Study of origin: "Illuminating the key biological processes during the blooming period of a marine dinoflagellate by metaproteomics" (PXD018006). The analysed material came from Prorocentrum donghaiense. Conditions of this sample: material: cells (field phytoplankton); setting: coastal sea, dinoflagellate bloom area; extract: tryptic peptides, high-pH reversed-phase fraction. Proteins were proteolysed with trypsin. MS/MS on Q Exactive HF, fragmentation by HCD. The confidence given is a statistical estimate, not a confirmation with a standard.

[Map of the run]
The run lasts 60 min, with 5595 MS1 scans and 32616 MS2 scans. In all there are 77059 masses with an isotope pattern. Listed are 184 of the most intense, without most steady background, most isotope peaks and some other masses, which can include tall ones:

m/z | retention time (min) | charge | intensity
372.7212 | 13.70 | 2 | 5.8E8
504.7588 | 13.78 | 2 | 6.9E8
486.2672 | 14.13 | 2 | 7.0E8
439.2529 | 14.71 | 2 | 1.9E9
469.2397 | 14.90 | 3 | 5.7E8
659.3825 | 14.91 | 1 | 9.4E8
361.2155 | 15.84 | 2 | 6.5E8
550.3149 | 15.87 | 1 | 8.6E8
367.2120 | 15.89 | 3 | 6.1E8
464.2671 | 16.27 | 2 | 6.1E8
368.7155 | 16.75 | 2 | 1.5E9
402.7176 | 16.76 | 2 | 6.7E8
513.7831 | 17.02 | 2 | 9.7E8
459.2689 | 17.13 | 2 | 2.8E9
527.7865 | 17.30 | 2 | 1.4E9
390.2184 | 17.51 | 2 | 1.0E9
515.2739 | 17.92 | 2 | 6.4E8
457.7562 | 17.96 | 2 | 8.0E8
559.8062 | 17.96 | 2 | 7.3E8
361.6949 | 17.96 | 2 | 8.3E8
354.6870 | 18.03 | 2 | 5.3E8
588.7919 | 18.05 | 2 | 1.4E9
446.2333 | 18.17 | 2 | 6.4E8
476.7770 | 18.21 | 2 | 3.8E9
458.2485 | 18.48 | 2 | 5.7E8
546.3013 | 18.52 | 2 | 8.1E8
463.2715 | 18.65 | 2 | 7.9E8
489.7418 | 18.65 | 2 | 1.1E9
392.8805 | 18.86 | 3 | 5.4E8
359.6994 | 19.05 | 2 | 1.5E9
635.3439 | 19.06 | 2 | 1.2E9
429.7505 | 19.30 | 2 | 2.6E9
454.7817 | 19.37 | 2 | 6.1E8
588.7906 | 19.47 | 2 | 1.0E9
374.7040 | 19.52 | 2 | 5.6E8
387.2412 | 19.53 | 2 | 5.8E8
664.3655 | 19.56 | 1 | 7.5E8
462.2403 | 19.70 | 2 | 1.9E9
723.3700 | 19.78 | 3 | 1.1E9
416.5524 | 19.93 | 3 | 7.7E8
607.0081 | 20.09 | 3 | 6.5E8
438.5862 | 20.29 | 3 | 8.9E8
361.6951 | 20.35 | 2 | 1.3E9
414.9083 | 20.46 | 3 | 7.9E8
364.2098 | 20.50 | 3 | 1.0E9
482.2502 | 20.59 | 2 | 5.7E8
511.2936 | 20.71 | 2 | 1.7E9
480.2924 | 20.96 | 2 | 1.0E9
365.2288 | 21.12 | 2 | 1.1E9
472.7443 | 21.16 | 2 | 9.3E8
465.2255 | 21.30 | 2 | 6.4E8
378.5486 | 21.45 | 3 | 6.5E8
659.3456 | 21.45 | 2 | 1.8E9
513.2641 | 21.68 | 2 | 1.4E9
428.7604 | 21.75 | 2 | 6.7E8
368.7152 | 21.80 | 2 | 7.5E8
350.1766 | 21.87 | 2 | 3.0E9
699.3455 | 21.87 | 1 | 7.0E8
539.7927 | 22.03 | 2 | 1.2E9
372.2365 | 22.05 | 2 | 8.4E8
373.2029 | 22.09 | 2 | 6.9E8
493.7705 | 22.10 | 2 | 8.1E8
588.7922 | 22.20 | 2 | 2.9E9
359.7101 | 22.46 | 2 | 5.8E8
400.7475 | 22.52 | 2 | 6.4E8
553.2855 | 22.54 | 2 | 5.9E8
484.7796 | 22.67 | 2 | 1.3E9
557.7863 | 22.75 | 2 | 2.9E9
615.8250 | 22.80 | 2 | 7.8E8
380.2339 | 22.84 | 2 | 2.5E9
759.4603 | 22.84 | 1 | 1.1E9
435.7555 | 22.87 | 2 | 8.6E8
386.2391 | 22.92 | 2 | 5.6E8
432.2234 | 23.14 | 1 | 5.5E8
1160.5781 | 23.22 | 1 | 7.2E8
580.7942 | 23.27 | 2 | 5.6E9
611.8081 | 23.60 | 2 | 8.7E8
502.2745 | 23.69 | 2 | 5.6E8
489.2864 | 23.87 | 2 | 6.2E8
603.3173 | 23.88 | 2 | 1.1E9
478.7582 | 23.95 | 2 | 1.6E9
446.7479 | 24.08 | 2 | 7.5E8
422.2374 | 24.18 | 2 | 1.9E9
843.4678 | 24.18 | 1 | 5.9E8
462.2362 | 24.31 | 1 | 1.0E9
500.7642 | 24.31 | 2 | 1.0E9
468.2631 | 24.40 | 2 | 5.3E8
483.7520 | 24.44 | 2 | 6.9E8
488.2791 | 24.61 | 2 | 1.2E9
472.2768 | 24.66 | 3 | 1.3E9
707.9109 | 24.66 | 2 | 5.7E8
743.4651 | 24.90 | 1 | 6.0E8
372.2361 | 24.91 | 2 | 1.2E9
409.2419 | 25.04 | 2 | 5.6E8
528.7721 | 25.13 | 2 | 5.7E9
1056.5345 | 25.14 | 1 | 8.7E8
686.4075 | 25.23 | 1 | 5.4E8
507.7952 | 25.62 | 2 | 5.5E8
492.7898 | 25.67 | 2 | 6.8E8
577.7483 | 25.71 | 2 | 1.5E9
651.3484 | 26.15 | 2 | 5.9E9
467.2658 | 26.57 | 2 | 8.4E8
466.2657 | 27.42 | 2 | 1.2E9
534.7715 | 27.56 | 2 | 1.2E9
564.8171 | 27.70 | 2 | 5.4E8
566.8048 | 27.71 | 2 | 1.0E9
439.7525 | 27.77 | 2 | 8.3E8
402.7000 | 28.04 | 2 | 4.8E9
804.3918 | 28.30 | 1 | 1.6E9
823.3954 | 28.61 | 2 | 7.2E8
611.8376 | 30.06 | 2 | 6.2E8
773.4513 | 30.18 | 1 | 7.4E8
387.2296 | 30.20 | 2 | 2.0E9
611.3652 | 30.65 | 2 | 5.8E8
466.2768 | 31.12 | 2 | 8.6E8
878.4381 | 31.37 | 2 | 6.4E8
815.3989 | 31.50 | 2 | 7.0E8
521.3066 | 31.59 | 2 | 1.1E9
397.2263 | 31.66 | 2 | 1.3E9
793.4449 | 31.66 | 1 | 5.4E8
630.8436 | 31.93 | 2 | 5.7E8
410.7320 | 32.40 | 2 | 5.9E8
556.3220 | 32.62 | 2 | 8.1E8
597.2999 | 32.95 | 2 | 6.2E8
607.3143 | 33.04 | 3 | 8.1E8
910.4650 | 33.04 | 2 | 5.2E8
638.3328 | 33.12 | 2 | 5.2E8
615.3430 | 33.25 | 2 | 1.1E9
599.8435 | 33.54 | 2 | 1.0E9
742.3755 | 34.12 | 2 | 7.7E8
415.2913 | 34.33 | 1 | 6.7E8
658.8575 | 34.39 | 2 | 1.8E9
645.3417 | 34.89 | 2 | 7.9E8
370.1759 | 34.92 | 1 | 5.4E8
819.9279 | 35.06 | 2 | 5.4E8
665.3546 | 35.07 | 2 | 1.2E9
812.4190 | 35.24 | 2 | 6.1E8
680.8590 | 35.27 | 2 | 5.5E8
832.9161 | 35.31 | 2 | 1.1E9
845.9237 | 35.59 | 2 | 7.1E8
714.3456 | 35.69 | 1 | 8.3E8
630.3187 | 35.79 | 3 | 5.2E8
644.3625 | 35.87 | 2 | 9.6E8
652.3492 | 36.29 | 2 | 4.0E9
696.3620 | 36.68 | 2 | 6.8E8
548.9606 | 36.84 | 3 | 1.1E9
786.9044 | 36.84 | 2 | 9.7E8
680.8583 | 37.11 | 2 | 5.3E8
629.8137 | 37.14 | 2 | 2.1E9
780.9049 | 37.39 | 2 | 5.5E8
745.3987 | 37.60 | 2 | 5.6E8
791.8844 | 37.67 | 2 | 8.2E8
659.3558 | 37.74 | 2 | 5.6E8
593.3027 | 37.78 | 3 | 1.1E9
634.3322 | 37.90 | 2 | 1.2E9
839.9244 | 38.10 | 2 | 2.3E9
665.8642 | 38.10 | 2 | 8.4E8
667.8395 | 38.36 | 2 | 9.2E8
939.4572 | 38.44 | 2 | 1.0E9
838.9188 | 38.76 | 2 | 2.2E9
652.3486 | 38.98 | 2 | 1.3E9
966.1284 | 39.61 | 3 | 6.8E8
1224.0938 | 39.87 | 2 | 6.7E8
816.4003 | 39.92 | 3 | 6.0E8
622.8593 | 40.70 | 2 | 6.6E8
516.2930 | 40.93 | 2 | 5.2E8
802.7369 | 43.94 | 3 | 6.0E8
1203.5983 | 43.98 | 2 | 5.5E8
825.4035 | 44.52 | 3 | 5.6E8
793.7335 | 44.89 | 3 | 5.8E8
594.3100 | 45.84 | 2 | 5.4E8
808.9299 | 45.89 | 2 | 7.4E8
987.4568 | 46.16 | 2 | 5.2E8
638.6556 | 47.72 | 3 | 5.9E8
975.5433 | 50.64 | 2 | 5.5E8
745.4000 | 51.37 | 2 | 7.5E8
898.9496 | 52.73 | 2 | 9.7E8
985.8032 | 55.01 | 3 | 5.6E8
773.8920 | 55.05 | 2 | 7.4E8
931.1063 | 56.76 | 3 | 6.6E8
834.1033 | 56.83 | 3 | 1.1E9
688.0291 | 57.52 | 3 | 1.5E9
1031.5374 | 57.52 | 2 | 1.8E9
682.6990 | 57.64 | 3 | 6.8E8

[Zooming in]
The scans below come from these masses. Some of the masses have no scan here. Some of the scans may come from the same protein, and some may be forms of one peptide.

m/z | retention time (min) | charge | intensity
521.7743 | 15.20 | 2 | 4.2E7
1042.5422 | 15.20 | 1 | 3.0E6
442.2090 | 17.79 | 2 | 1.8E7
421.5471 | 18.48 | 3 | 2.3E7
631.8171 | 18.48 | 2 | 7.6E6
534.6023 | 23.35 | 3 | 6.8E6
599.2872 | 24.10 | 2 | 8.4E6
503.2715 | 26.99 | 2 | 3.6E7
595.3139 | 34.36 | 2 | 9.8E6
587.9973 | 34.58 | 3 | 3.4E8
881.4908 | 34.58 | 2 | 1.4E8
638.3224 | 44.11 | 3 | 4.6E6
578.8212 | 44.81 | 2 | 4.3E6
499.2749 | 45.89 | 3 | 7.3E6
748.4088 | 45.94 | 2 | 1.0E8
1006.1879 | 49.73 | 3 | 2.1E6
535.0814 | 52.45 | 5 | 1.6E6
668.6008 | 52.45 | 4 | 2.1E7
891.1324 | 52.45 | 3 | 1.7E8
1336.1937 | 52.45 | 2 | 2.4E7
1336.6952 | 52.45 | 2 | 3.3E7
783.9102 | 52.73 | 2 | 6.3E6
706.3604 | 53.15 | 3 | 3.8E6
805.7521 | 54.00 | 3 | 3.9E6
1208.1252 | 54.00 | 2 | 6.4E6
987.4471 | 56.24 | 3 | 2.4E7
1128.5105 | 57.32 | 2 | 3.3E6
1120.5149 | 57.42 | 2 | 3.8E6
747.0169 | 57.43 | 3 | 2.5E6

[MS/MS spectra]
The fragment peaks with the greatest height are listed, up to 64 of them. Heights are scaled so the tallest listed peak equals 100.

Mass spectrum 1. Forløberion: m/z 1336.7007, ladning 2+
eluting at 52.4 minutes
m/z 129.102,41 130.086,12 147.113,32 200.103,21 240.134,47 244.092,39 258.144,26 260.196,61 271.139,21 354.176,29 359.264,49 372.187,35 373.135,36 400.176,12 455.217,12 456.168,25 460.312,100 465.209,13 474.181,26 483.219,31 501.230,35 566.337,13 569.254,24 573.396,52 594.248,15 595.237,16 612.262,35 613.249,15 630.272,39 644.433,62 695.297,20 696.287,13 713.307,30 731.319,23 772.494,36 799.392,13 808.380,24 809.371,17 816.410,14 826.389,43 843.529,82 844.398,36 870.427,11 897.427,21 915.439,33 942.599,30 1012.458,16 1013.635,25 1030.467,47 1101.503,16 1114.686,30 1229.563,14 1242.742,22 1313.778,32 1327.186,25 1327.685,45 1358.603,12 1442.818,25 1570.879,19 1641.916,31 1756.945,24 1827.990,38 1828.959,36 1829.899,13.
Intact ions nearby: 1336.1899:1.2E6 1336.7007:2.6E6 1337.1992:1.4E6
Interpretation: EKNEETIADAQEAQTAVAQALTVLK with an M+1 precursor (prob. 99%)
Marked peaks: 147.113: y1, 260.196: y2, 359.264: y3, 460.312: y4, 573.396: y5, 644.433: y6, 772.494: y7, 843.529: y8, 942.599: y9, 1013.635: y10, 1114.686: y11, 1242.742: y12, 1313.778: y13, 1442.818: y14, 1570.879: y15, 1641.916: y16, 1756.945: y17, 1827.990: y18, 258.144: b2, 372.187: b3, 501.230: b4, 630.272: b5, 731.319: b6, 844.398: b7, 915.439: b8, 1030.467: b9, 1101.503: b10, 1229.563: b11, 1358.603: b12, 129.102: y1-H2O, 130.086: y1-NH3, 240.134: b2-H2O, 354.176: b3-H2O, 483.219: b4-H2O, 612.262: b5-H2O, 613.249: b5-NH3, 713.307: b6-H2O, 826.389: b7-H2O, 897.427: b8-H2O, 1012.458: b9-H2O, 816.410: a7, 1327.186: p-H2O++, 1327.685: p-NH3++, 200.103: internal AQ, 244.092: internal NE, 271.139: internal AQA, 373.135: internal NEE, 474.181: internal NEET

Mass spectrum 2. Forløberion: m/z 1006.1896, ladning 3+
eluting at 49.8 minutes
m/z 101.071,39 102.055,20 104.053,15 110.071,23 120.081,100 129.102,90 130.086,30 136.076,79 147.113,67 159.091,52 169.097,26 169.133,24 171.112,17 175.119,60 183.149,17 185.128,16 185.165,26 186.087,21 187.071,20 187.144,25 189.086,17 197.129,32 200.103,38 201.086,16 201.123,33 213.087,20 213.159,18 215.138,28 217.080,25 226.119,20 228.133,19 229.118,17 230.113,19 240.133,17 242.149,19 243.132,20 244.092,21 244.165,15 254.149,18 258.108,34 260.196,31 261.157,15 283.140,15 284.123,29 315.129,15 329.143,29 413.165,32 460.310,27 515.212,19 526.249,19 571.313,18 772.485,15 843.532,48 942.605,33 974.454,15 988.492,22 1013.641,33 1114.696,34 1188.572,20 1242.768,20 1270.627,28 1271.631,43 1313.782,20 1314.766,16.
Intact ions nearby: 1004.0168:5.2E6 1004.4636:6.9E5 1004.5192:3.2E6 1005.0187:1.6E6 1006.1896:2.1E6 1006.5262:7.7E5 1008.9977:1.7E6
Interpretation: SEKEKNEETIADAQEAQTAVAQALTVLK with an M+1 precursor (prob. 90%)
Marked peaks: 147.113: y1, 260.196: y2, 460.310: y4, 772.485: y7, 843.532: y8, 942.605: y9, 1013.641: y10, 1114.696: y11, 1313.782: y13, 217.080: b2, 974.454: b8, 1188.572: b10, 129.102: y1-H2O, 130.086: y1-NH3, 189.086: a2, 242.149: internal AVA, 258.108: internal ADA, 315.129: internal DAQ, 329.143: internal AQE, 101.071: imm(Q), 102.055: imm(E)

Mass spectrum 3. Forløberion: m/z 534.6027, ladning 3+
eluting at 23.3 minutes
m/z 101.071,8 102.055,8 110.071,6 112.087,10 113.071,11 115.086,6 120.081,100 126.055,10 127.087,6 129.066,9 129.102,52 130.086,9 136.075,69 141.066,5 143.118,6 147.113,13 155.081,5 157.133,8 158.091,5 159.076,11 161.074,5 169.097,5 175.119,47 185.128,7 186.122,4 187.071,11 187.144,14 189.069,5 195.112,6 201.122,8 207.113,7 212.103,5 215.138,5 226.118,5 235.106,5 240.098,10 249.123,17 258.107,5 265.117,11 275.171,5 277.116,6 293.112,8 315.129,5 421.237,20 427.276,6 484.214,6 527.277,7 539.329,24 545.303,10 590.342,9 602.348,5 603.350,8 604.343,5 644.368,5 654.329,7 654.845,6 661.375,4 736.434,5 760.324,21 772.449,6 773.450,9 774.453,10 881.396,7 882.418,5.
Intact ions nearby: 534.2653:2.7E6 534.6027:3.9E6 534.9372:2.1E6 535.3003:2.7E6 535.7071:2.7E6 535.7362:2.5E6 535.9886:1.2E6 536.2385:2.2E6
Interpretation: FEDRPDYAYLRR with an M+1 precursor (prob. 70%)
Marked peaks: 175.119: y1, 421.237: y6++, 527.277: y8++, 277.116: b2, 760.324: b6, 158.091: y1-NH3, 427.276: y3-NH3, 590.342: y4-NH3, 661.375: y5-NH3, 654.329: y10-NH3++, 249.123: a2, 207.113: internal YA-CO, 235.106: internal YA, 484.214: internal DRPD, 102.055: imm(E), 112.087: imm(R-NH3), 120.081: imm(F), 136.075: imm(Y)

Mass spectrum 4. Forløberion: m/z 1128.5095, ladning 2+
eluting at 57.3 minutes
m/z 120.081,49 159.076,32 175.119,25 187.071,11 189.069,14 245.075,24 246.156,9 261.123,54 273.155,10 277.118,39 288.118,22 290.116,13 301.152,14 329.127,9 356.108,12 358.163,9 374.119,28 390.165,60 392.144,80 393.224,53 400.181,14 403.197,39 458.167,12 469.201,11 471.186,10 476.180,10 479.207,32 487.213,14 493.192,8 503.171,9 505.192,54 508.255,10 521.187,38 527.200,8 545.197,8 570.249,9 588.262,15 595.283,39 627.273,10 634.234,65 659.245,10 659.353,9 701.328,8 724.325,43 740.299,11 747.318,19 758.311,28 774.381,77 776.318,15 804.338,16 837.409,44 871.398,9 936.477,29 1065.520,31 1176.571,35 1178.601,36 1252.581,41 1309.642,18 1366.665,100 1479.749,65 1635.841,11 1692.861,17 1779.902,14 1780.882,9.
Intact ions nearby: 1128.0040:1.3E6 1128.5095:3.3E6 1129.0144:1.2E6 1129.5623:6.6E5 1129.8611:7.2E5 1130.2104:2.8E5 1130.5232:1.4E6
Interpretation: GM[Oxidation]GDEAGGVVGMLEVIESDFAR with an M+1 precursor (prob. 90%)
Marked peaks: 175.119: y1, 246.156: y2, 393.224: y3, 508.255: y4, 595.283: y5, 724.325: y6, 837.409: y7, 936.477: y8, 1065.520: y9, 1178.601: y10, 1309.642: y11, 1366.665: y12, 120.081: imm(F)

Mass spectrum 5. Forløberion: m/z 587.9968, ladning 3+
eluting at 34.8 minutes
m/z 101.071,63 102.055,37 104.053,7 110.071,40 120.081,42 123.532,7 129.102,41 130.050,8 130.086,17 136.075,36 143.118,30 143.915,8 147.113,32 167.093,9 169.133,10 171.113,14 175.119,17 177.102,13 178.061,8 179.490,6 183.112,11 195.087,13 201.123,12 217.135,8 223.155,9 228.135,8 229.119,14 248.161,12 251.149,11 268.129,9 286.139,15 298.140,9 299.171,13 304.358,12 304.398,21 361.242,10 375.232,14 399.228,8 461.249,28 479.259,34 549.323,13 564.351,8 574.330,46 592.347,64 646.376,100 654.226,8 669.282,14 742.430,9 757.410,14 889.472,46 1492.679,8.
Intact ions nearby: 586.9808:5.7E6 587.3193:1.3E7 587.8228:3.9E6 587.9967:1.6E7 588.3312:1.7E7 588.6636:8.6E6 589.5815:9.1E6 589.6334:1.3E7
Interpretation: EVLHLPAEVQPSTLTK (prob. 99%)
Marked peaks: 147.113: y1, 248.161: y2, 361.242: y3, 549.323: y5, 646.376: y6, 229.119: b2, 479.259: b4, 592.347: b5, 889.472: b8, 129.102: y1-H2O, 130.086: y1-NH3, 757.410: y7-NH3, 461.249: b4-H2O, 574.330: b5-H2O, 742.430: b7-H2O, 102.055: a1, 201.123: a2, 564.351: a5, 223.155: internal LH-CO, 228.135: internal VQ, 251.149: internal LH, 268.129: internal PST-H2O, 286.139: internal PST, 298.140: internal PAE, 101.071: imm(Q), 110.071: imm(H)

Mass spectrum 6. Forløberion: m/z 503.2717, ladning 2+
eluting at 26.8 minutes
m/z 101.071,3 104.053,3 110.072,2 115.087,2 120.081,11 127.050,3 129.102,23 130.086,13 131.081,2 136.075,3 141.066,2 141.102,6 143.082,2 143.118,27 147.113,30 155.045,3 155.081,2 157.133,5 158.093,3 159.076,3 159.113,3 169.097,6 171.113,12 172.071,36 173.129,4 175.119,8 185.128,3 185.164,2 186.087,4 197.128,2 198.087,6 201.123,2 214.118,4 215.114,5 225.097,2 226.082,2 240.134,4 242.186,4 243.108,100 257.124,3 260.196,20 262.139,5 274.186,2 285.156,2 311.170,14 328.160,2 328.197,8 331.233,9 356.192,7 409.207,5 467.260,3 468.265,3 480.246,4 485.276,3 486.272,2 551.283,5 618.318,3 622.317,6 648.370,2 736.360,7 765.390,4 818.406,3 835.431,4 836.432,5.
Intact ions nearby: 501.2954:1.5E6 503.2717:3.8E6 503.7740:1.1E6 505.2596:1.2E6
Interpretation: GLVNAAAFDK (prob. 99%)
Marked peaks: 147.113: y1, 262.139: y2, 409.207: y3, 480.246: y4, 551.283: y5, 622.317: y6, 736.360: y7, 835.431: y8, 171.113: b2, 129.102: y1-H2O, 130.086: y1-NH3, 818.406: y8-NH3, 143.118: a2, 242.186: a3, 214.118: internal AAA, 257.124: internal NAA, 285.156: internal VNA, 328.160: internal NAAA, 356.192: internal VNAA, 120.081: imm(F)

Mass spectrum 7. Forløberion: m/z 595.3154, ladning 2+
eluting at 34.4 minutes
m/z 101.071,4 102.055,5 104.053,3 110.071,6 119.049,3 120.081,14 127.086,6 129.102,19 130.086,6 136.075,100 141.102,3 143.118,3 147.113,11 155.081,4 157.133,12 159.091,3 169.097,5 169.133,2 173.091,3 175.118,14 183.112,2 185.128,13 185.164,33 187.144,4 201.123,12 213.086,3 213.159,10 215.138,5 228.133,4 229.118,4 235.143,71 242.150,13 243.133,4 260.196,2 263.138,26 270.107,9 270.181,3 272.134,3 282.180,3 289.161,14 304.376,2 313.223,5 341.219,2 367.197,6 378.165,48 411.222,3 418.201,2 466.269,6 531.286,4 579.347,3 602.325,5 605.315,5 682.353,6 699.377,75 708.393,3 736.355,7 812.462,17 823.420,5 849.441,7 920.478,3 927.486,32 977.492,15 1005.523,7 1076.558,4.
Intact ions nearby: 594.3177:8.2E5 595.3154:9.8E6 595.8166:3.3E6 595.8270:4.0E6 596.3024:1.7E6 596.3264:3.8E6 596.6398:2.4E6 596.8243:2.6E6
Interpretation: YVDLPALENR (prob. 99%)
Marked peaks: 175.118: y1, 289.161: y2, 418.201: y3, 531.286: y4, 602.325: y5, 699.377: y6, 812.462: y7, 927.486: y8, 263.138: b2, 378.165: b3, 272.134: y2-NH3, 682.353: y6-NH3, 235.143: a2, 141.102: internal PA-CO, 157.133: internal AL-CO, 169.097: internal PA, 185.128: internal AL, 201.123: internal DL-CO, 215.138: internal LE-CO, 229.118: internal DL, 243.133: internal LE, 282.180: internal LPA, 411.222: internal PALE, 102.055: imm(E), 136.075: imm(Y)

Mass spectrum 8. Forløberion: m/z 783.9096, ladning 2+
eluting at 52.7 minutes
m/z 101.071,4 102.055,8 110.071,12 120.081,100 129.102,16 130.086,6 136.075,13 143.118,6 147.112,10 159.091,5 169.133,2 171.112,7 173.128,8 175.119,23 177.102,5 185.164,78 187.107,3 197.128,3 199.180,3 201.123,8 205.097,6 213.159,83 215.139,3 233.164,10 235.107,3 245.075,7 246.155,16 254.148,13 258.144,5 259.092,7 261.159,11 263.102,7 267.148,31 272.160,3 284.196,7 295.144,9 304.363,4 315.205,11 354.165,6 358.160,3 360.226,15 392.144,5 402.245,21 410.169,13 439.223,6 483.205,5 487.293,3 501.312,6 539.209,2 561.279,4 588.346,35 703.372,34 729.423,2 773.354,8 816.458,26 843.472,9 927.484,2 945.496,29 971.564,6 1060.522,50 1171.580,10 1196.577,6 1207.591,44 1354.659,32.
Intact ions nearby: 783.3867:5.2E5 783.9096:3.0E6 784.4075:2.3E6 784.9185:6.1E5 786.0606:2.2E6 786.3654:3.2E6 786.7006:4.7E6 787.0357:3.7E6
Interpretation: VLFFDELDSVGVAR (prob. 99%)
Marked peaks: 175.119: y1, 246.155: y2, 402.245: y4, 501.312: y5, 588.346: y6, 703.372: y7, 816.458: y8, 945.496: y9, 1060.522: y10, 1207.591: y11, 1354.659: y12, 213.159: b2, 360.226: b3, 927.484: y9-H2O, 185.164: a2, 143.118: internal VA-CO, 171.112: internal VA, 187.107: internal SV, 233.164: internal LF-CO, 235.107: internal FD-CO, 245.075: internal DE, 261.159: internal LF, 263.102: internal FD, 267.148: internal FF-CO, 295.144: internal FF, 358.160: internal DEL, 392.144: internal FDE, 410.169: internal FFD, 539.209: internal FFDE, 102.055: imm(E), 120.081: imm(F)

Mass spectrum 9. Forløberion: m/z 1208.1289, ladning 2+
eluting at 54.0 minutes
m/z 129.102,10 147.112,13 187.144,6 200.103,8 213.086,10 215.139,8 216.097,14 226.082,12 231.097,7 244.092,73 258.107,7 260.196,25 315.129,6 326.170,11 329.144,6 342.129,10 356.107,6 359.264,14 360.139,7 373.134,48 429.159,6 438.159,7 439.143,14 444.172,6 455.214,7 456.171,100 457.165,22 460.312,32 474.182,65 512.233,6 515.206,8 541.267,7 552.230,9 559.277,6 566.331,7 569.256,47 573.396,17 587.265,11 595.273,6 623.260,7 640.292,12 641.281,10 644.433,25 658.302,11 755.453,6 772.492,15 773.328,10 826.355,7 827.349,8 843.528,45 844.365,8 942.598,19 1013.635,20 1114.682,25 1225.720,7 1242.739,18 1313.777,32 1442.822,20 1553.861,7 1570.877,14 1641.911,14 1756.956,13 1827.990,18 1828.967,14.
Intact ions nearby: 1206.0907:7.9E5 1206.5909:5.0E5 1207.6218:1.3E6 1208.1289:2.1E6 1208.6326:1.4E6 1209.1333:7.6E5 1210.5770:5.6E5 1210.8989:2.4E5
Interpretation: NEETIADAQEAQTAVAQALTVLK with an M+1 precursor (prob. 99%)
Marked peaks: 147.112: y1, 260.196: y2, 359.264: y3, 460.312: y4, 573.396: y5, 644.433: y6, 772.492: y7, 843.528: y8, 942.598: y9, 1013.635: y10, 1114.682: y11, 1242.739: y12, 1313.777: y13, 1442.822: y14, 1570.877: y15, 1641.911: y16, 1756.956: y17, 1827.990: y18, 244.092: b2, 373.134: b3, 474.182: b4, 587.265: b5, 658.302: b6, 773.328: b7, 844.365: b8, 129.102: y1-H2O, 1225.720: y12-NH3, 1553.861: y15-NH3, 226.082: b2-H2O, 356.107: b3-NH3, 456.171: b4-H2O, 569.256: b5-H2O, 640.292: b6-H2O, 641.281: b6-NH3, 826.355: b8-H2O, 216.097: a2, 187.144: internal TI-CO, 200.103: internal AQ, 213.086: internal ET-H2O, 215.139: internal TI, 231.097: internal ET, 258.107: internal QE, 315.129: internal DAQ, 329.144: internal AQE, 342.129: internal EET-H2O, 360.139: internal EET, 444.172: internal DAQE

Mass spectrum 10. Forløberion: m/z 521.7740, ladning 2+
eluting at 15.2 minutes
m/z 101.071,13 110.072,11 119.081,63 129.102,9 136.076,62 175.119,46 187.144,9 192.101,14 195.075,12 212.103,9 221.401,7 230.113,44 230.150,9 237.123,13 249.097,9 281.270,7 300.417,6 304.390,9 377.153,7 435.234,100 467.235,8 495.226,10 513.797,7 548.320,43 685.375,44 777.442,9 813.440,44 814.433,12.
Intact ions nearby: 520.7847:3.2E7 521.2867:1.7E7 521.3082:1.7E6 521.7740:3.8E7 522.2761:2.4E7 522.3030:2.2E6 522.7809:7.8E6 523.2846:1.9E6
Interpretation: TQQHIPYR (prob. 99%)
Marked peaks: 175.119: y1, 435.234: y3, 548.320: y4, 685.375: y5, 813.440: y6, 230.113: b2, 495.226: b4, 212.103: b2-H2O, 467.235: a4, 101.071: imm(Q), 110.072: imm(H), 136.076: imm(Y)

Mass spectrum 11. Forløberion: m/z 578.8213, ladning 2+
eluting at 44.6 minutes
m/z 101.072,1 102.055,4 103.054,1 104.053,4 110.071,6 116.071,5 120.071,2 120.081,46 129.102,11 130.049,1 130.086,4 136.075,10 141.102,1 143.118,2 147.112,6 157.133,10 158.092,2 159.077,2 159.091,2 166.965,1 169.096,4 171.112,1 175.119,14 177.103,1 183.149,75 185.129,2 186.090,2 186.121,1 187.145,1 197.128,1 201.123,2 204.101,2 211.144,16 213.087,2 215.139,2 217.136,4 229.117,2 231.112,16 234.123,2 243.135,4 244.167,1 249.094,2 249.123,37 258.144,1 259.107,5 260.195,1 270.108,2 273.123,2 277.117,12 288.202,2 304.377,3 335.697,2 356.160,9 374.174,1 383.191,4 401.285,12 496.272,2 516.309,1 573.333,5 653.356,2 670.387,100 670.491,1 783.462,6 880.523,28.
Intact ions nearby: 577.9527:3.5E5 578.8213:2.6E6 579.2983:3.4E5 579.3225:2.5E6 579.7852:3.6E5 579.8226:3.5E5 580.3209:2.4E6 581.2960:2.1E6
Interpretation: EFPIPGDLIR (prob. 99%)
Marked peaks: 175.119: y1, 288.202: y2, 401.285: y3, 516.309: y4, 573.333: y5, 670.387: y6, 335.697: y6++, 783.462: y7, 880.523: y8, 277.117: b2, 374.174: b3, 158.092: y1-NH3, 653.356: y6-NH3, 259.107: b2-H2O, 356.160: b3-H2O, 102.055: a1, 249.123: a2, 183.149: internal PI-CO, 201.123: internal DL-CO, 211.144: internal PI, 229.117: internal DL, 270.108: internal PGD, 383.191: internal IPGD, 496.272: internal PGDLI, 120.081: imm(F)

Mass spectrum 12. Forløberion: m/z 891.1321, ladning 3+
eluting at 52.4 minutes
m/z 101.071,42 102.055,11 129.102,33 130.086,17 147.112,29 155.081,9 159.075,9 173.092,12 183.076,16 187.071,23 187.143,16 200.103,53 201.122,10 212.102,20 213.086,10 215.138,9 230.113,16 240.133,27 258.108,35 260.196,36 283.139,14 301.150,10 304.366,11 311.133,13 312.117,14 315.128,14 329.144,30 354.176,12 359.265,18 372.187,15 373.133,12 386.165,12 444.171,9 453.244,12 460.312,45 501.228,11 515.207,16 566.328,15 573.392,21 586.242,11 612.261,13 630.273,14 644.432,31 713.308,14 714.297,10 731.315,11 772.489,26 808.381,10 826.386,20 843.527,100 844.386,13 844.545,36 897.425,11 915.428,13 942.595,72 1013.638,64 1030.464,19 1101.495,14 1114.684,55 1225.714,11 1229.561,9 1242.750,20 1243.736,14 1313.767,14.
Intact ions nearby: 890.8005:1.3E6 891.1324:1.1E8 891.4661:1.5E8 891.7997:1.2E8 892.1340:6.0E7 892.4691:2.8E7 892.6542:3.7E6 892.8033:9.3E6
Interpretation: EKNEETIADAQEAQTAVAQALTVLK (prob. 99%)
Marked peaks: 147.112: y1, 260.196: y2, 359.265: y3, 460.312: y4, 573.392: y5, 644.432: y6, 772.489: y7, 843.527: y8, 942.595: y9, 1013.638: y10, 1114.684: y11, 1242.750: y12, 1313.767: y13, 372.187: b3, 501.228: b4, 630.273: b5, 731.315: b6, 915.428: b8, 1030.464: b9, 1101.495: b10, 1229.561: b11, 129.102: y1-H2O, 130.086: y1-NH3, 1225.714: y12-NH3, 240.133: b2-H2O, 354.176: b3-H2O, 612.261: b5-H2O, 713.308: b6-H2O, 714.297: b6-NH3, 826.386: b7-H2O, 897.425: b8-H2O, 102.055: a1, 155.081: internal TA-H2O, 159.075: internal AD-CO, 173.092: internal TA, 187.071: internal AD, 187.143: internal TI-CO, 200.103: internal AQ, 201.122: internal TV, 212.102: internal QT-H2O, 215.138: internal TI, 230.113: internal QT, 258.108: internal QE, 283.139: internal AQT-H2O, 301.150: internal AQT, 311.133: internal AQE-H2O, 315.128: internal DAQ, 329.144: internal AQE, 373.133: internal NEE, 386.165: internal ADAQ, 444.171: internal DAQE, 101.071: imm(Q)

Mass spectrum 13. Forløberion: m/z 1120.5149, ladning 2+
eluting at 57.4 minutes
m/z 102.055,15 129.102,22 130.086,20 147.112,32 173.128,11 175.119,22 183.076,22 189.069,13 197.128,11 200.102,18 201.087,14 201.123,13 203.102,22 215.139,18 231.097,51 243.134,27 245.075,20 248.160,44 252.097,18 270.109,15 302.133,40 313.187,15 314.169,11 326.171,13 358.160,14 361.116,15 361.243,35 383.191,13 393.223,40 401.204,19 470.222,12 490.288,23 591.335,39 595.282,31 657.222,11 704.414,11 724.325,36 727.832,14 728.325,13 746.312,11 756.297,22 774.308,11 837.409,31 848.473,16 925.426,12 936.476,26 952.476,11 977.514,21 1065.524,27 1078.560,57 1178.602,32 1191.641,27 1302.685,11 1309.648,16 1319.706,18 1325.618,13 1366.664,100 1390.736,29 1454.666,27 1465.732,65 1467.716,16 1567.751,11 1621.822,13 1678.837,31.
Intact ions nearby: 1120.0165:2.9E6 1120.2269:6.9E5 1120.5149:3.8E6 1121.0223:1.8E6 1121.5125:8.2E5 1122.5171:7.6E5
Interpretation: GMGDEAGGVVGMLEVIESDFAR with an M+1 precursor (prob. 90%)
Marked peaks: 175.119: y1, 393.223: y3, 595.282: y5, 724.325: y6, 837.409: y7, 936.476: y8, 1065.524: y9, 1178.602: y10, 1309.648: y11, 1366.664: y12, 1465.732: y13, 1621.822: y15, 1678.837: y16, 189.069: b2, 361.116: b4, 774.308: b9, 657.222: b8-H2O, 756.297: b9-H2O, 746.312: a9, 313.187: internal GGVV, 102.055: imm(E)

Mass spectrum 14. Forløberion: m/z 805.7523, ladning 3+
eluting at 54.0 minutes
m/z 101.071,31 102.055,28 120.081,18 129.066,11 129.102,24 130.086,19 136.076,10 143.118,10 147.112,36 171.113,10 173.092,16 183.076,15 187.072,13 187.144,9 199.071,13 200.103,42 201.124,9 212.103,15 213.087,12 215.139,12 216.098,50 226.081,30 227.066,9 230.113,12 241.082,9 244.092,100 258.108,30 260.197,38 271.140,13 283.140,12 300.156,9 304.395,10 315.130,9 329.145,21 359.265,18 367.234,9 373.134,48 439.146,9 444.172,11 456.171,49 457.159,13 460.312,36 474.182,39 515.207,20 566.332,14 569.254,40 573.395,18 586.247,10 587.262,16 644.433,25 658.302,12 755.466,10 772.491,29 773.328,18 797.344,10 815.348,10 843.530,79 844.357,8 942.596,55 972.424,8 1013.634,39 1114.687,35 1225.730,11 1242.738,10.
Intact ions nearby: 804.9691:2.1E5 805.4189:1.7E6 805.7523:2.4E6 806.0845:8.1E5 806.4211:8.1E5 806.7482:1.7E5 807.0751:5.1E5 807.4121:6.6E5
Interpretation: NEETIADAQEAQTAVAQALTVLK with an M+1 precursor (prob. 99%)
Marked peaks: 147.112: y1, 260.197: y2, 359.265: y3, 460.312: y4, 573.395: y5, 644.433: y6, 772.491: y7, 843.530: y8, 942.596: y9, 1013.634: y10, 1114.687: y11, 1242.738: y12, 244.092: b2, 373.134: b3, 474.182: b4, 587.262: b5, 658.302: b6, 773.328: b7, 972.424: b9, 129.102: y1-H2O, 130.086: y1-NH3, 755.466: y7-NH3, 226.081: b2-H2O, 227.066: b2-NH3, 456.171: b4-H2O, 457.159: b4-NH3, 569.254: b5-H2O, 216.098: a2, 143.118: internal AV-CO, 171.113: internal AV, 173.092: internal TA, 187.072: internal AD, 187.144: internal TI-CO, 200.103: internal AQ, 201.124: internal TV, 212.103: internal QT-H2O, 215.139: internal TI, 230.113: internal QT, 258.108: internal QE, 271.140: internal AQA, 300.156: internal IAD, 315.130: internal DAQ, 329.145: internal AQE, 444.172: internal DAQE, 101.071: imm(Q), 102.055: imm(E)

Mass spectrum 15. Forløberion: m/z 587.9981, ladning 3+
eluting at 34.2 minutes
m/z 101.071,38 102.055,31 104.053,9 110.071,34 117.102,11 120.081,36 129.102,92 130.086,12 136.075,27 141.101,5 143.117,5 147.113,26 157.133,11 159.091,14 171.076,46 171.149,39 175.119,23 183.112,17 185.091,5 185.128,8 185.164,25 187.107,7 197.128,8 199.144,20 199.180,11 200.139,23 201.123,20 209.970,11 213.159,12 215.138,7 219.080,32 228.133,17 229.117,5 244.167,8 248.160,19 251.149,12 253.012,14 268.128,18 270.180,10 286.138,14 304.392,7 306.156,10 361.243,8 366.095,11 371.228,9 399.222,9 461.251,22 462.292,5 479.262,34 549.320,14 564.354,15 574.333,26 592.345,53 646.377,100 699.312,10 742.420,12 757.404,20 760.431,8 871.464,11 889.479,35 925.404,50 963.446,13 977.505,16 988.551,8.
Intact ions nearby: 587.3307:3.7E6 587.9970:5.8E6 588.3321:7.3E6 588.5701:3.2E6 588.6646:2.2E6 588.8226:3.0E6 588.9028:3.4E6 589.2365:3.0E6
The same precursor as scan 5. Shared peaks include scan 5's b4, b5, b8, y1, y2, y3, y5 and y6.
Interpretation: EVLHLPAEVQPSTLTK (prob. 99%)
Marked peaks: 147.113: y1, 248.160: y2, 361.243: y3, 462.292: y4, 549.320: y5, 646.377: y6, 229.117: b2, 479.262: b4, 592.345: b5, 760.431: b7, 889.479: b8, 988.551: b9, 129.102: y1-H2O, 130.086: y1-NH3, 757.404: y7-NH3, 461.251: b4-H2O, 574.333: b5-H2O, 742.420: b7-H2O, 871.464: b8-H2O, 102.055: a1, 201.123: a2, 564.354: a5, 268.128: internal PST-H2O, 286.138: internal PST, 399.222: internal PSTL, 101.071: imm(Q), 110.071: imm(H)

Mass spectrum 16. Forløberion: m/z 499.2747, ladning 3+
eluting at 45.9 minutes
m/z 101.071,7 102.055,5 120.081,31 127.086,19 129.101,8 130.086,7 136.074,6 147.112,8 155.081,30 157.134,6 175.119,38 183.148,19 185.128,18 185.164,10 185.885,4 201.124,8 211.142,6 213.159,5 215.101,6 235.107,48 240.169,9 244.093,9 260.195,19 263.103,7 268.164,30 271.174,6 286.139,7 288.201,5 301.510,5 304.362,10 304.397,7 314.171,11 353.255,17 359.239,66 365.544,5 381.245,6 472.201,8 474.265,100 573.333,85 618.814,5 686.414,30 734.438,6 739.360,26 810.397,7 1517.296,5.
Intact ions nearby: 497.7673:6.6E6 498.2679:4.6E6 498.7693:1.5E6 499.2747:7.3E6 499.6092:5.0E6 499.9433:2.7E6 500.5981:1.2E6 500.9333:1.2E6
Interpretation: GPIIDQDALVDALR (prob. 99%)
Marked peaks: 175.119: y1, 288.201: y2, 359.239: y3, 474.265: y4, 573.333: y5, 686.414: y6, 155.081: b2, 268.164: b3, 381.245: b4, 739.360: b7, 810.397: b8, 271.174: y2-NH3, 127.086: a2, 240.169: a3, 353.255: a4, 157.134: internal AL-CO, 183.148: internal PI-CO, 185.128: internal AL, 185.164: internal LV-CO, 211.142: internal PI, 213.159: internal LV, 215.101: internal VD, 244.093: internal DQ, 286.139: internal VDA, 472.201: internal IDQD, 101.071: imm(Q)

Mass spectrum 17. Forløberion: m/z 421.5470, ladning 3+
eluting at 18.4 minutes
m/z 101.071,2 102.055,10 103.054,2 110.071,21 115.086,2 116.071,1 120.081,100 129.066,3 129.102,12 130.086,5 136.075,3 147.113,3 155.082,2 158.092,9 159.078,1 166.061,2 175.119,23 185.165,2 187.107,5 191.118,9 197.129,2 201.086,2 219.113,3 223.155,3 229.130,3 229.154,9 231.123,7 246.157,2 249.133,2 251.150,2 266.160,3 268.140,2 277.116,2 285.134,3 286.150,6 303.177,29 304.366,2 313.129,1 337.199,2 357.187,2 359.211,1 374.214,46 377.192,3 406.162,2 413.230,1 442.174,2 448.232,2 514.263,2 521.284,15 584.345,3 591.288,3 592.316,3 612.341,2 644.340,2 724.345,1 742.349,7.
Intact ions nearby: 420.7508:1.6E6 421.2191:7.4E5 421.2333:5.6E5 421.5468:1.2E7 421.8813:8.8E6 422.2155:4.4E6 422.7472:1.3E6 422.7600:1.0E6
Interpretation: KHFEEAFAGAR (prob. 99%)
Marked peaks: 175.119: y1, 246.157: y2, 303.177: y3, 374.214: y4, 521.284: y5, 592.316: y6, 266.160: b2, 413.230: b3, 742.349: b6, 158.092: y1-NH3, 229.130: y2-NH3, 286.150: y3-NH3, 357.187: y4-NH3, 249.133: b2-NH3, 724.345: b6-H2O, 101.071: internal AG-CO, 129.066: internal AG, 191.118: internal AF-CO, 201.086: internal EA, 219.113: internal AF, 277.116: internal FE, 285.134: internal HF, 406.162: internal FEE, 102.055: imm(E), 110.071: imm(H), 120.081: imm(F)

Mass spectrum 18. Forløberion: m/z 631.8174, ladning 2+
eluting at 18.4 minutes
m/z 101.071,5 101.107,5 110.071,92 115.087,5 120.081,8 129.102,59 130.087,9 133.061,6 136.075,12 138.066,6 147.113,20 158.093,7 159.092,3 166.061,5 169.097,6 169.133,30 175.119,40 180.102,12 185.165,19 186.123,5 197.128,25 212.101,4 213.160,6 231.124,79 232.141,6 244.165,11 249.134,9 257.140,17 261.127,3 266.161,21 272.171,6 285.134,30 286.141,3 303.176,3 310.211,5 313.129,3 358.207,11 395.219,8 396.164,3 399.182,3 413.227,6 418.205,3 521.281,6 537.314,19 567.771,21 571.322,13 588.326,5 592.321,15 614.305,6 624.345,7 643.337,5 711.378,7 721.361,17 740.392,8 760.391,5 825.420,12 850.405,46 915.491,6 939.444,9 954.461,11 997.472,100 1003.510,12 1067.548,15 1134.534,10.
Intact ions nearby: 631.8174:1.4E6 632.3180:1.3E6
The same neutral mass as scan 17, in a different charge state and at about the same time. Recurring here: that scan's b2, b3, y1, y3, y5 and y6.
Interpretation: KHFEEAFAGAR (prob. 99%)
Marked peaks: 175.119: y1, 303.176: y3, 521.281: y5, 592.321: y6, 721.361: y7, 850.405: y8, 997.472: y9, 1134.534: y10, 567.771: y10++, 266.161: b2, 413.227: b3, 158.093: y1-NH3, 249.134: b2-NH3, 395.219: b3-H2O, 101.107: a1, 257.140: internal HF-CO, 285.134: internal HF, 110.071: imm(H), 120.081: imm(F)

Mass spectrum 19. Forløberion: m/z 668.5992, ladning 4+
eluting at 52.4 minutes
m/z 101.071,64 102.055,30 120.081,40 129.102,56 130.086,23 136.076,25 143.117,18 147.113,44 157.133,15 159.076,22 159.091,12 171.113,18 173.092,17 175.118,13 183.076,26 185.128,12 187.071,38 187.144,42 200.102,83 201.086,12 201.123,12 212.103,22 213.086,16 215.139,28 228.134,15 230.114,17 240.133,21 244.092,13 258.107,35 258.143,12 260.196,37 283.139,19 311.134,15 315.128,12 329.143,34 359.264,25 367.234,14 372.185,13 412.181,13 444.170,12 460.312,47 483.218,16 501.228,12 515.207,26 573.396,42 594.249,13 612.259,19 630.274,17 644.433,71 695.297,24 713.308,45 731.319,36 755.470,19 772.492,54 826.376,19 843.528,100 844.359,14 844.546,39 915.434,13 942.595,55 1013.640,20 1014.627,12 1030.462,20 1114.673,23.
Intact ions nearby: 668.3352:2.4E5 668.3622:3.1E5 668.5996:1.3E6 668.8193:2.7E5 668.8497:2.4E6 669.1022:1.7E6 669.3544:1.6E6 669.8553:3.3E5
Same neutral mass as scan 12, in a different charge state and at about the same time. Recurring here: scan 12's y4, y5, y6, y7, y8, y9, y10 and y11.
Interpretation: EKNEETIADAQEAQTAVAQALTVLK (prob. 99%)
Marked peaks: 147.113: y1, 260.196: y2, 359.264: y3, 460.312: y4, 573.396: y5, 644.433: y6, 772.492: y7, 843.528: y8, 942.595: y9, 1013.640: y10, 1114.673: y11, 258.143: b2, 372.185: b3, 501.228: b4, 630.274: b5, 731.319: b6, 915.434: b8, 1030.462: b9, 129.102: y1-H2O, 130.086: y1-NH3, 755.470: y7-NH3, 240.133: b2-H2O, 483.218: b4-H2O, 612.259: b5-H2O, 713.308: b6-H2O, 102.055: a1, 143.117: internal AV-CO, 157.133: internal IA-CO, 159.076: internal AD-CO, 171.113: internal AV, 173.092: internal TA, 183.076: internal EA-H2O, 185.128: internal IA, 187.071: internal AD, 187.144: internal TI-CO, 200.102: internal AQ, 201.086: internal EA, 201.123: internal TV, 212.103: internal QT-H2O, 215.139: internal TI, 230.114: internal QT, 244.092: internal NE, 258.107: internal QE, 311.134: internal AQE-H2O, 315.128: internal DAQ, 329.143: internal AQE, 444.170: internal DAQE, 101.071: imm(Q)

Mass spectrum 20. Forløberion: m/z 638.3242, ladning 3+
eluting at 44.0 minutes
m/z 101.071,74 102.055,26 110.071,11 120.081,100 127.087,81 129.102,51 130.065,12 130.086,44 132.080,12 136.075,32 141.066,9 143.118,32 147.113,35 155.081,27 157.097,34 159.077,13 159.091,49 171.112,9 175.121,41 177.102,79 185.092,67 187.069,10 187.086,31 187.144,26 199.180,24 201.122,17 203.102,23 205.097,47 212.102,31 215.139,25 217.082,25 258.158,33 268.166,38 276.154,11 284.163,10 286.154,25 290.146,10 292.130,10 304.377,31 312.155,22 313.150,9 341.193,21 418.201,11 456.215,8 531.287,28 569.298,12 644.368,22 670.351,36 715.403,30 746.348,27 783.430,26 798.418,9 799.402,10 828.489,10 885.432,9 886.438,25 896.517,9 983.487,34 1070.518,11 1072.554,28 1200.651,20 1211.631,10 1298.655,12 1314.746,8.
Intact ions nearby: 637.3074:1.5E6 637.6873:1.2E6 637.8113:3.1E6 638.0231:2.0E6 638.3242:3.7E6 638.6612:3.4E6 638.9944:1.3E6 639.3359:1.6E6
Interpretation: VWDTLSGEELLTLDGHK (prob. 99%)
Marked peaks: 147.113: y1, 341.193: y3, 456.215: y4, 569.298: y5, 670.351: y6, 783.430: y7, 896.517: y8, 1211.631: y11, 1298.655: y12, 286.154: b2, 129.102: y1-H2O, 130.086: y1-NH3, 276.154: y5-H2O++, 258.158: a2, 102.055: imm(E), 110.071: imm(H), 159.091: imm(W)

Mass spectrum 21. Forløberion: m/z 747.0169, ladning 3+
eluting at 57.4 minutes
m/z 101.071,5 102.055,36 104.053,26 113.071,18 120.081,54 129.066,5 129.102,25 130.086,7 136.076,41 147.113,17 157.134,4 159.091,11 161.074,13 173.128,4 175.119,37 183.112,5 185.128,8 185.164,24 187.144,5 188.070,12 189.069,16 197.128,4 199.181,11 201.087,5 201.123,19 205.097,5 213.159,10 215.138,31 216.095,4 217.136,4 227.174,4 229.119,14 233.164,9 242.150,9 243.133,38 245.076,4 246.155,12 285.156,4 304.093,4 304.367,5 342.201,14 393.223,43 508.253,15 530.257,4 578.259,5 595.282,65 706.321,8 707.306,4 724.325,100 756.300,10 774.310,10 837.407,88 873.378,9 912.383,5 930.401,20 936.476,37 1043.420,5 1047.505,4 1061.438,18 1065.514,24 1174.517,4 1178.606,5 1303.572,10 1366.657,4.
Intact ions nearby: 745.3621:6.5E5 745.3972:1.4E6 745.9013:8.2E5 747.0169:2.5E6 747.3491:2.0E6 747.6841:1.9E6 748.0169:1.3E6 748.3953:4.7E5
Interpretation: GMGDEAGGVVGMLEVIESDFAR (prob. 99%)
Marked peaks: 175.119: y1, 246.155: y2, 393.223: y3, 508.253: y4, 595.282: y5, 724.325: y6, 837.407: y7, 936.476: y8, 1065.514: y9, 1178.606: y10, 1366.657: y12, 189.069: b2, 774.310: b9, 873.378: b10, 930.401: b11, 1061.438: b12, 1174.517: b13, 1303.572: b14, 578.259: y5-NH3, 706.321: y6-H2O, 707.306: y6-NH3, 1047.505: y9-H2O, 756.300: b9-H2O, 912.383: b11-H2O, 1043.420: b12-H2O, 161.074: a2, 101.071: internal AG-CO, 129.066: internal AG, 185.164: internal VI-CO, 201.087: internal EA, 201.123: internal EV-CO, 213.159: internal VI, 215.138: internal LE-CO, 229.119: internal EV, 243.133: internal LE, 245.076: internal DE, 285.156: internal AGGV, 304.093: internal MGD, 342.201: internal LEV, 102.055: imm(E), 104.053: imm(M), 120.081: imm(F)

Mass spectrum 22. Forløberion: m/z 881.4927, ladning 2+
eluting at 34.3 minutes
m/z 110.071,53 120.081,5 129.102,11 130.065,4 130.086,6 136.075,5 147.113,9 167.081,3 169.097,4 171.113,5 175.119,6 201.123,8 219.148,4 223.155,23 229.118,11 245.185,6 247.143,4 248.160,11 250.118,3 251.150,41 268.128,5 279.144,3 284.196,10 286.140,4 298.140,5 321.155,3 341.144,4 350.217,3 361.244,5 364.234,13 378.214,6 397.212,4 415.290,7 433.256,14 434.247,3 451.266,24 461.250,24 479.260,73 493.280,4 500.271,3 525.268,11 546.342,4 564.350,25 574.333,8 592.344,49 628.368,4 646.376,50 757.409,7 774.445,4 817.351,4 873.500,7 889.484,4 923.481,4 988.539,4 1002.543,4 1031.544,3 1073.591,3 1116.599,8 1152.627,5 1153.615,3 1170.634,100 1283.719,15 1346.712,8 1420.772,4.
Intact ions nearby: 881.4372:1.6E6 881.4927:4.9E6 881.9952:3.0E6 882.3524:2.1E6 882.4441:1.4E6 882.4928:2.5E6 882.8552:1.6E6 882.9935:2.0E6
Same neutral mass as scan 15, at another charge and at about the same time. Recurring here: that scan's b4, b5, b8, b9, y1, y2, y3 and y6.
Interpretation: EVLHLPAEVQPSTLTK (prob. 99%)
Marked peaks: 147.113: y1, 248.160: y2, 361.244: y3, 646.376: y6, 873.500: y8, 1002.543: y9, 1073.591: y10, 1170.634: y11, 1283.719: y12, 1420.772: y13, 229.118: b2, 479.260: b4, 592.344: b5, 889.484: b8, 988.539: b9, 1116.599: b10, 129.102: y1-H2O, 130.086: y1-NH3, 628.368: y6-H2O, 757.409: y7-NH3, 1152.627: y11-H2O, 1153.615: y11-NH3, 461.250: b4-H2O, 574.333: b5-H2O, 201.123: a2, 451.266: a4, 564.350: a5, 169.097: internal PA, 223.155: internal LH-CO, 251.150: internal LH, 268.128: internal PST-H2O, 286.140: internal PST, 298.140: internal PAE, 350.217: internal VLH, 364.234: internal LHL, 500.271: internal PSTLT, 525.268: internal PAEVQ, 110.071: imm(H)

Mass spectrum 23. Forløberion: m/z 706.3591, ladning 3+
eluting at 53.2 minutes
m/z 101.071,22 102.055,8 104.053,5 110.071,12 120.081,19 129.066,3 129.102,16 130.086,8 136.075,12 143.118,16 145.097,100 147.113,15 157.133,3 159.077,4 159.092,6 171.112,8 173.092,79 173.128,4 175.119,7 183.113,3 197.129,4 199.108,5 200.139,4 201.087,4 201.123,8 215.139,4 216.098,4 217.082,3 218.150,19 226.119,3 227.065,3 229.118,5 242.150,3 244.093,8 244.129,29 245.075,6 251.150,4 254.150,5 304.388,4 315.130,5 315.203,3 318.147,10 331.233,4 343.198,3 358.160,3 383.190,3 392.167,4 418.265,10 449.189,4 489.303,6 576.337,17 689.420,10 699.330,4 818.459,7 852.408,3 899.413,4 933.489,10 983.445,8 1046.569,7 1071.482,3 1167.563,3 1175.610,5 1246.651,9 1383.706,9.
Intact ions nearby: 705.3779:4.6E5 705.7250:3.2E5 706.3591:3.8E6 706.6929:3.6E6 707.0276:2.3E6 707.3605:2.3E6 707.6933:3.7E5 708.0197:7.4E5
Interpretation: TAAVM[Oxidation]MLHAEIDELSASIAK (prob. 50%); else TAAVMM[Oxidation]LHAEIDELSASIAK (prob. 45%)
Marked peaks for the first candidate: 147.113: y1, 218.150: y2, 331.233: y3, 418.265: y4, 489.303: y5, 576.337: y6, 689.420: y7, 818.459: y8, 933.489: y9, 1046.569: y10, 1175.610: y11, 1246.651: y12, 1383.706: y13, 173.092: b2, 244.129: b3, 343.198: b4, 129.102: y1-H2O, 130.086: y1-NH3, 200.139: y2-H2O, 201.123: y2-NH3, 226.119: b3-H2O, 145.097: a2, 315.203: a4, 143.118: internal AV-CO, 159.077: internal SA, 171.112: internal AV, 201.087: internal AE, 217.082: internal DE-CO, 227.065: internal DE-H2O, 229.118: internal ID, 242.150: internal AAV, 245.075: internal DE, 251.150: internal LH, 318.147: internal AVM[Oxidation], 358.160: internal EID, 392.167: internal M[Oxidation]ML, 449.189: internal AVM[Oxidation]M, 102.055: imm(E), 104.053: imm(M), 110.071: imm(H)

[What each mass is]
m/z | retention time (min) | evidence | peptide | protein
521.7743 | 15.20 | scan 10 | TQQHIPYR | Casein kinase I (A0ABN9RI83)
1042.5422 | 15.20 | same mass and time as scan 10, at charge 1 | TQQHIPYR | Casein kinase I (A0ABN9RI83)
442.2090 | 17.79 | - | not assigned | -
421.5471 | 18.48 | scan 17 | KHFEEAFAGAR | AAA+ ATPase domain-containing protein (A0ABN9SFF3)
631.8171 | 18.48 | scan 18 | KHFEEAFAGAR | AAA+ ATPase domain-containing protein (A0ABN9SFF3)
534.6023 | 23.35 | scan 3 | FEDRPDYAYLRR with an M+1 precursor (uncertain) | Casein kinase I (A0ABN9RI83), if the peptide is right
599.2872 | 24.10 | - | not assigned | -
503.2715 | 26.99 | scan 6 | GLVNAAAFDK | Phosphoglycerate dehydrogenase (A0ABN9VZZ8)
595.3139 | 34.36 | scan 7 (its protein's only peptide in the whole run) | YVDLPALENR | Glutathione S-transferase (A0ABN9Q5U1) (rests on one peptide)
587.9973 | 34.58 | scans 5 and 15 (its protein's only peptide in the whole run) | EVLHLPAEVQPSTLTK | Plectin/eS10 N-terminal domain-containing protein (A0ABN9YB62) (rests on one peptide)
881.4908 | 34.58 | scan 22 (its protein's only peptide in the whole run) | EVLHLPAEVQPSTLTK | Plectin/eS10 N-terminal domain-containing protein (A0ABN9YB62) (rests on one peptide)
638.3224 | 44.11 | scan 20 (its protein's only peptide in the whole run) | VWDTLSGEELLTLDGHK | Dynein assembly factor with WDR repeat domains 1 (A0ABN9SCX6) (rests on one peptide)
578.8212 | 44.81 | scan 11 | EFPIPGDLIR | Phosphoglycerate dehydrogenase (A0ABN9VZZ8)
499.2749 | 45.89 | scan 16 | GPIIDQDALVDALR | Phosphoglycerate dehydrogenase (A0ABN9VZZ8)
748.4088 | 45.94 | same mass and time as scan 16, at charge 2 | GPIIDQDALVDALR | Phosphoglycerate dehydrogenase (A0ABN9VZZ8)
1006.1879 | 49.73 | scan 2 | SEKEKNEETIADAQEAQTAVAQALTVLK with an M+1 precursor | Uncharacterized protein (A0ABN9TS62)
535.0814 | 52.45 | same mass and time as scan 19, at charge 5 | EKNEETIADAQEAQTAVAQALTVLK | Uncharacterized protein (A0ABN9TS62)
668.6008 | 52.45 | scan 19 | EKNEETIADAQEAQTAVAQALTVLK | Uncharacterized protein (A0ABN9TS62)
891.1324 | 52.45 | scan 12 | EKNEETIADAQEAQTAVAQALTVLK | Uncharacterized protein (A0ABN9TS62)
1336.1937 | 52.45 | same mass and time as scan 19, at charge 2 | EKNEETIADAQEAQTAVAQALTVLK | Uncharacterized protein (A0ABN9TS62)
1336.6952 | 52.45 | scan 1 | EKNEETIADAQEAQTAVAQALTVLK with an M+1 precursor | Uncharacterized protein (A0ABN9TS62)
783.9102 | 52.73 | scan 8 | VLFFDELDSVGVAR | AAA+ ATPase domain-containing protein (A0ABN9SFF3)
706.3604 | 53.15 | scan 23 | TAAVM[Oxidation]MLHAEIDELSASIAK (site uncertain) | Uncharacterized protein (A0ABN9TS62)
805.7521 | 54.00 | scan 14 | NEETIADAQEAQTAVAQALTVLK with an M+1 precursor | Uncharacterized protein (A0ABN9TS62)
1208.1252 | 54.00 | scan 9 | NEETIADAQEAQTAVAQALTVLK with an M+1 precursor | Uncharacterized protein (A0ABN9TS62)
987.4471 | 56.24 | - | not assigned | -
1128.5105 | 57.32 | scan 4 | GM[Oxidation]GDEAGGVVGMLEVIESDFAR with an M+1 precursor | Uncharacterized protein (A0ABN9TS62)
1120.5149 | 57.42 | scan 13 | GMGDEAGGVVGMLEVIESDFAR with an M+1 precursor | Uncharacterized protein (A0ABN9TS62)
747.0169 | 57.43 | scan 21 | GMGDEAGGVVGMLEVIESDFAR | Uncharacterized protein (A0ABN9TS62)

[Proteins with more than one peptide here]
- Scans 1, 2, 4, 9, 12, 13, 14, 19, 21 and 23: 5 peptides of Uncharacterized protein (PCOR1329_LOCUS41541, A0ABN9TS62, Prorocentrum cordatum). These scans cover residues 97-116, 144-171 and 202-223 of its 333 residues.
- Scans 6, 11 and 16: 3 peptides of Phosphoglycerate dehydrogenase (PCOR1329_LOCUS62763, A0ABN9VZZ8, Prorocentrum cordatum). These scans cover residues 71-80, 238-247 and 260-273 of its 710 residues.
- Scans 8, 17 and 18: 2 peptides of AAA+ ATPase domain-containing protein (PCOR1329_LOCUS28805, A0ABN9SFF3, Prorocentrum cordatum). These scans cover residues 99-112 and 253-263 of its 322 residues.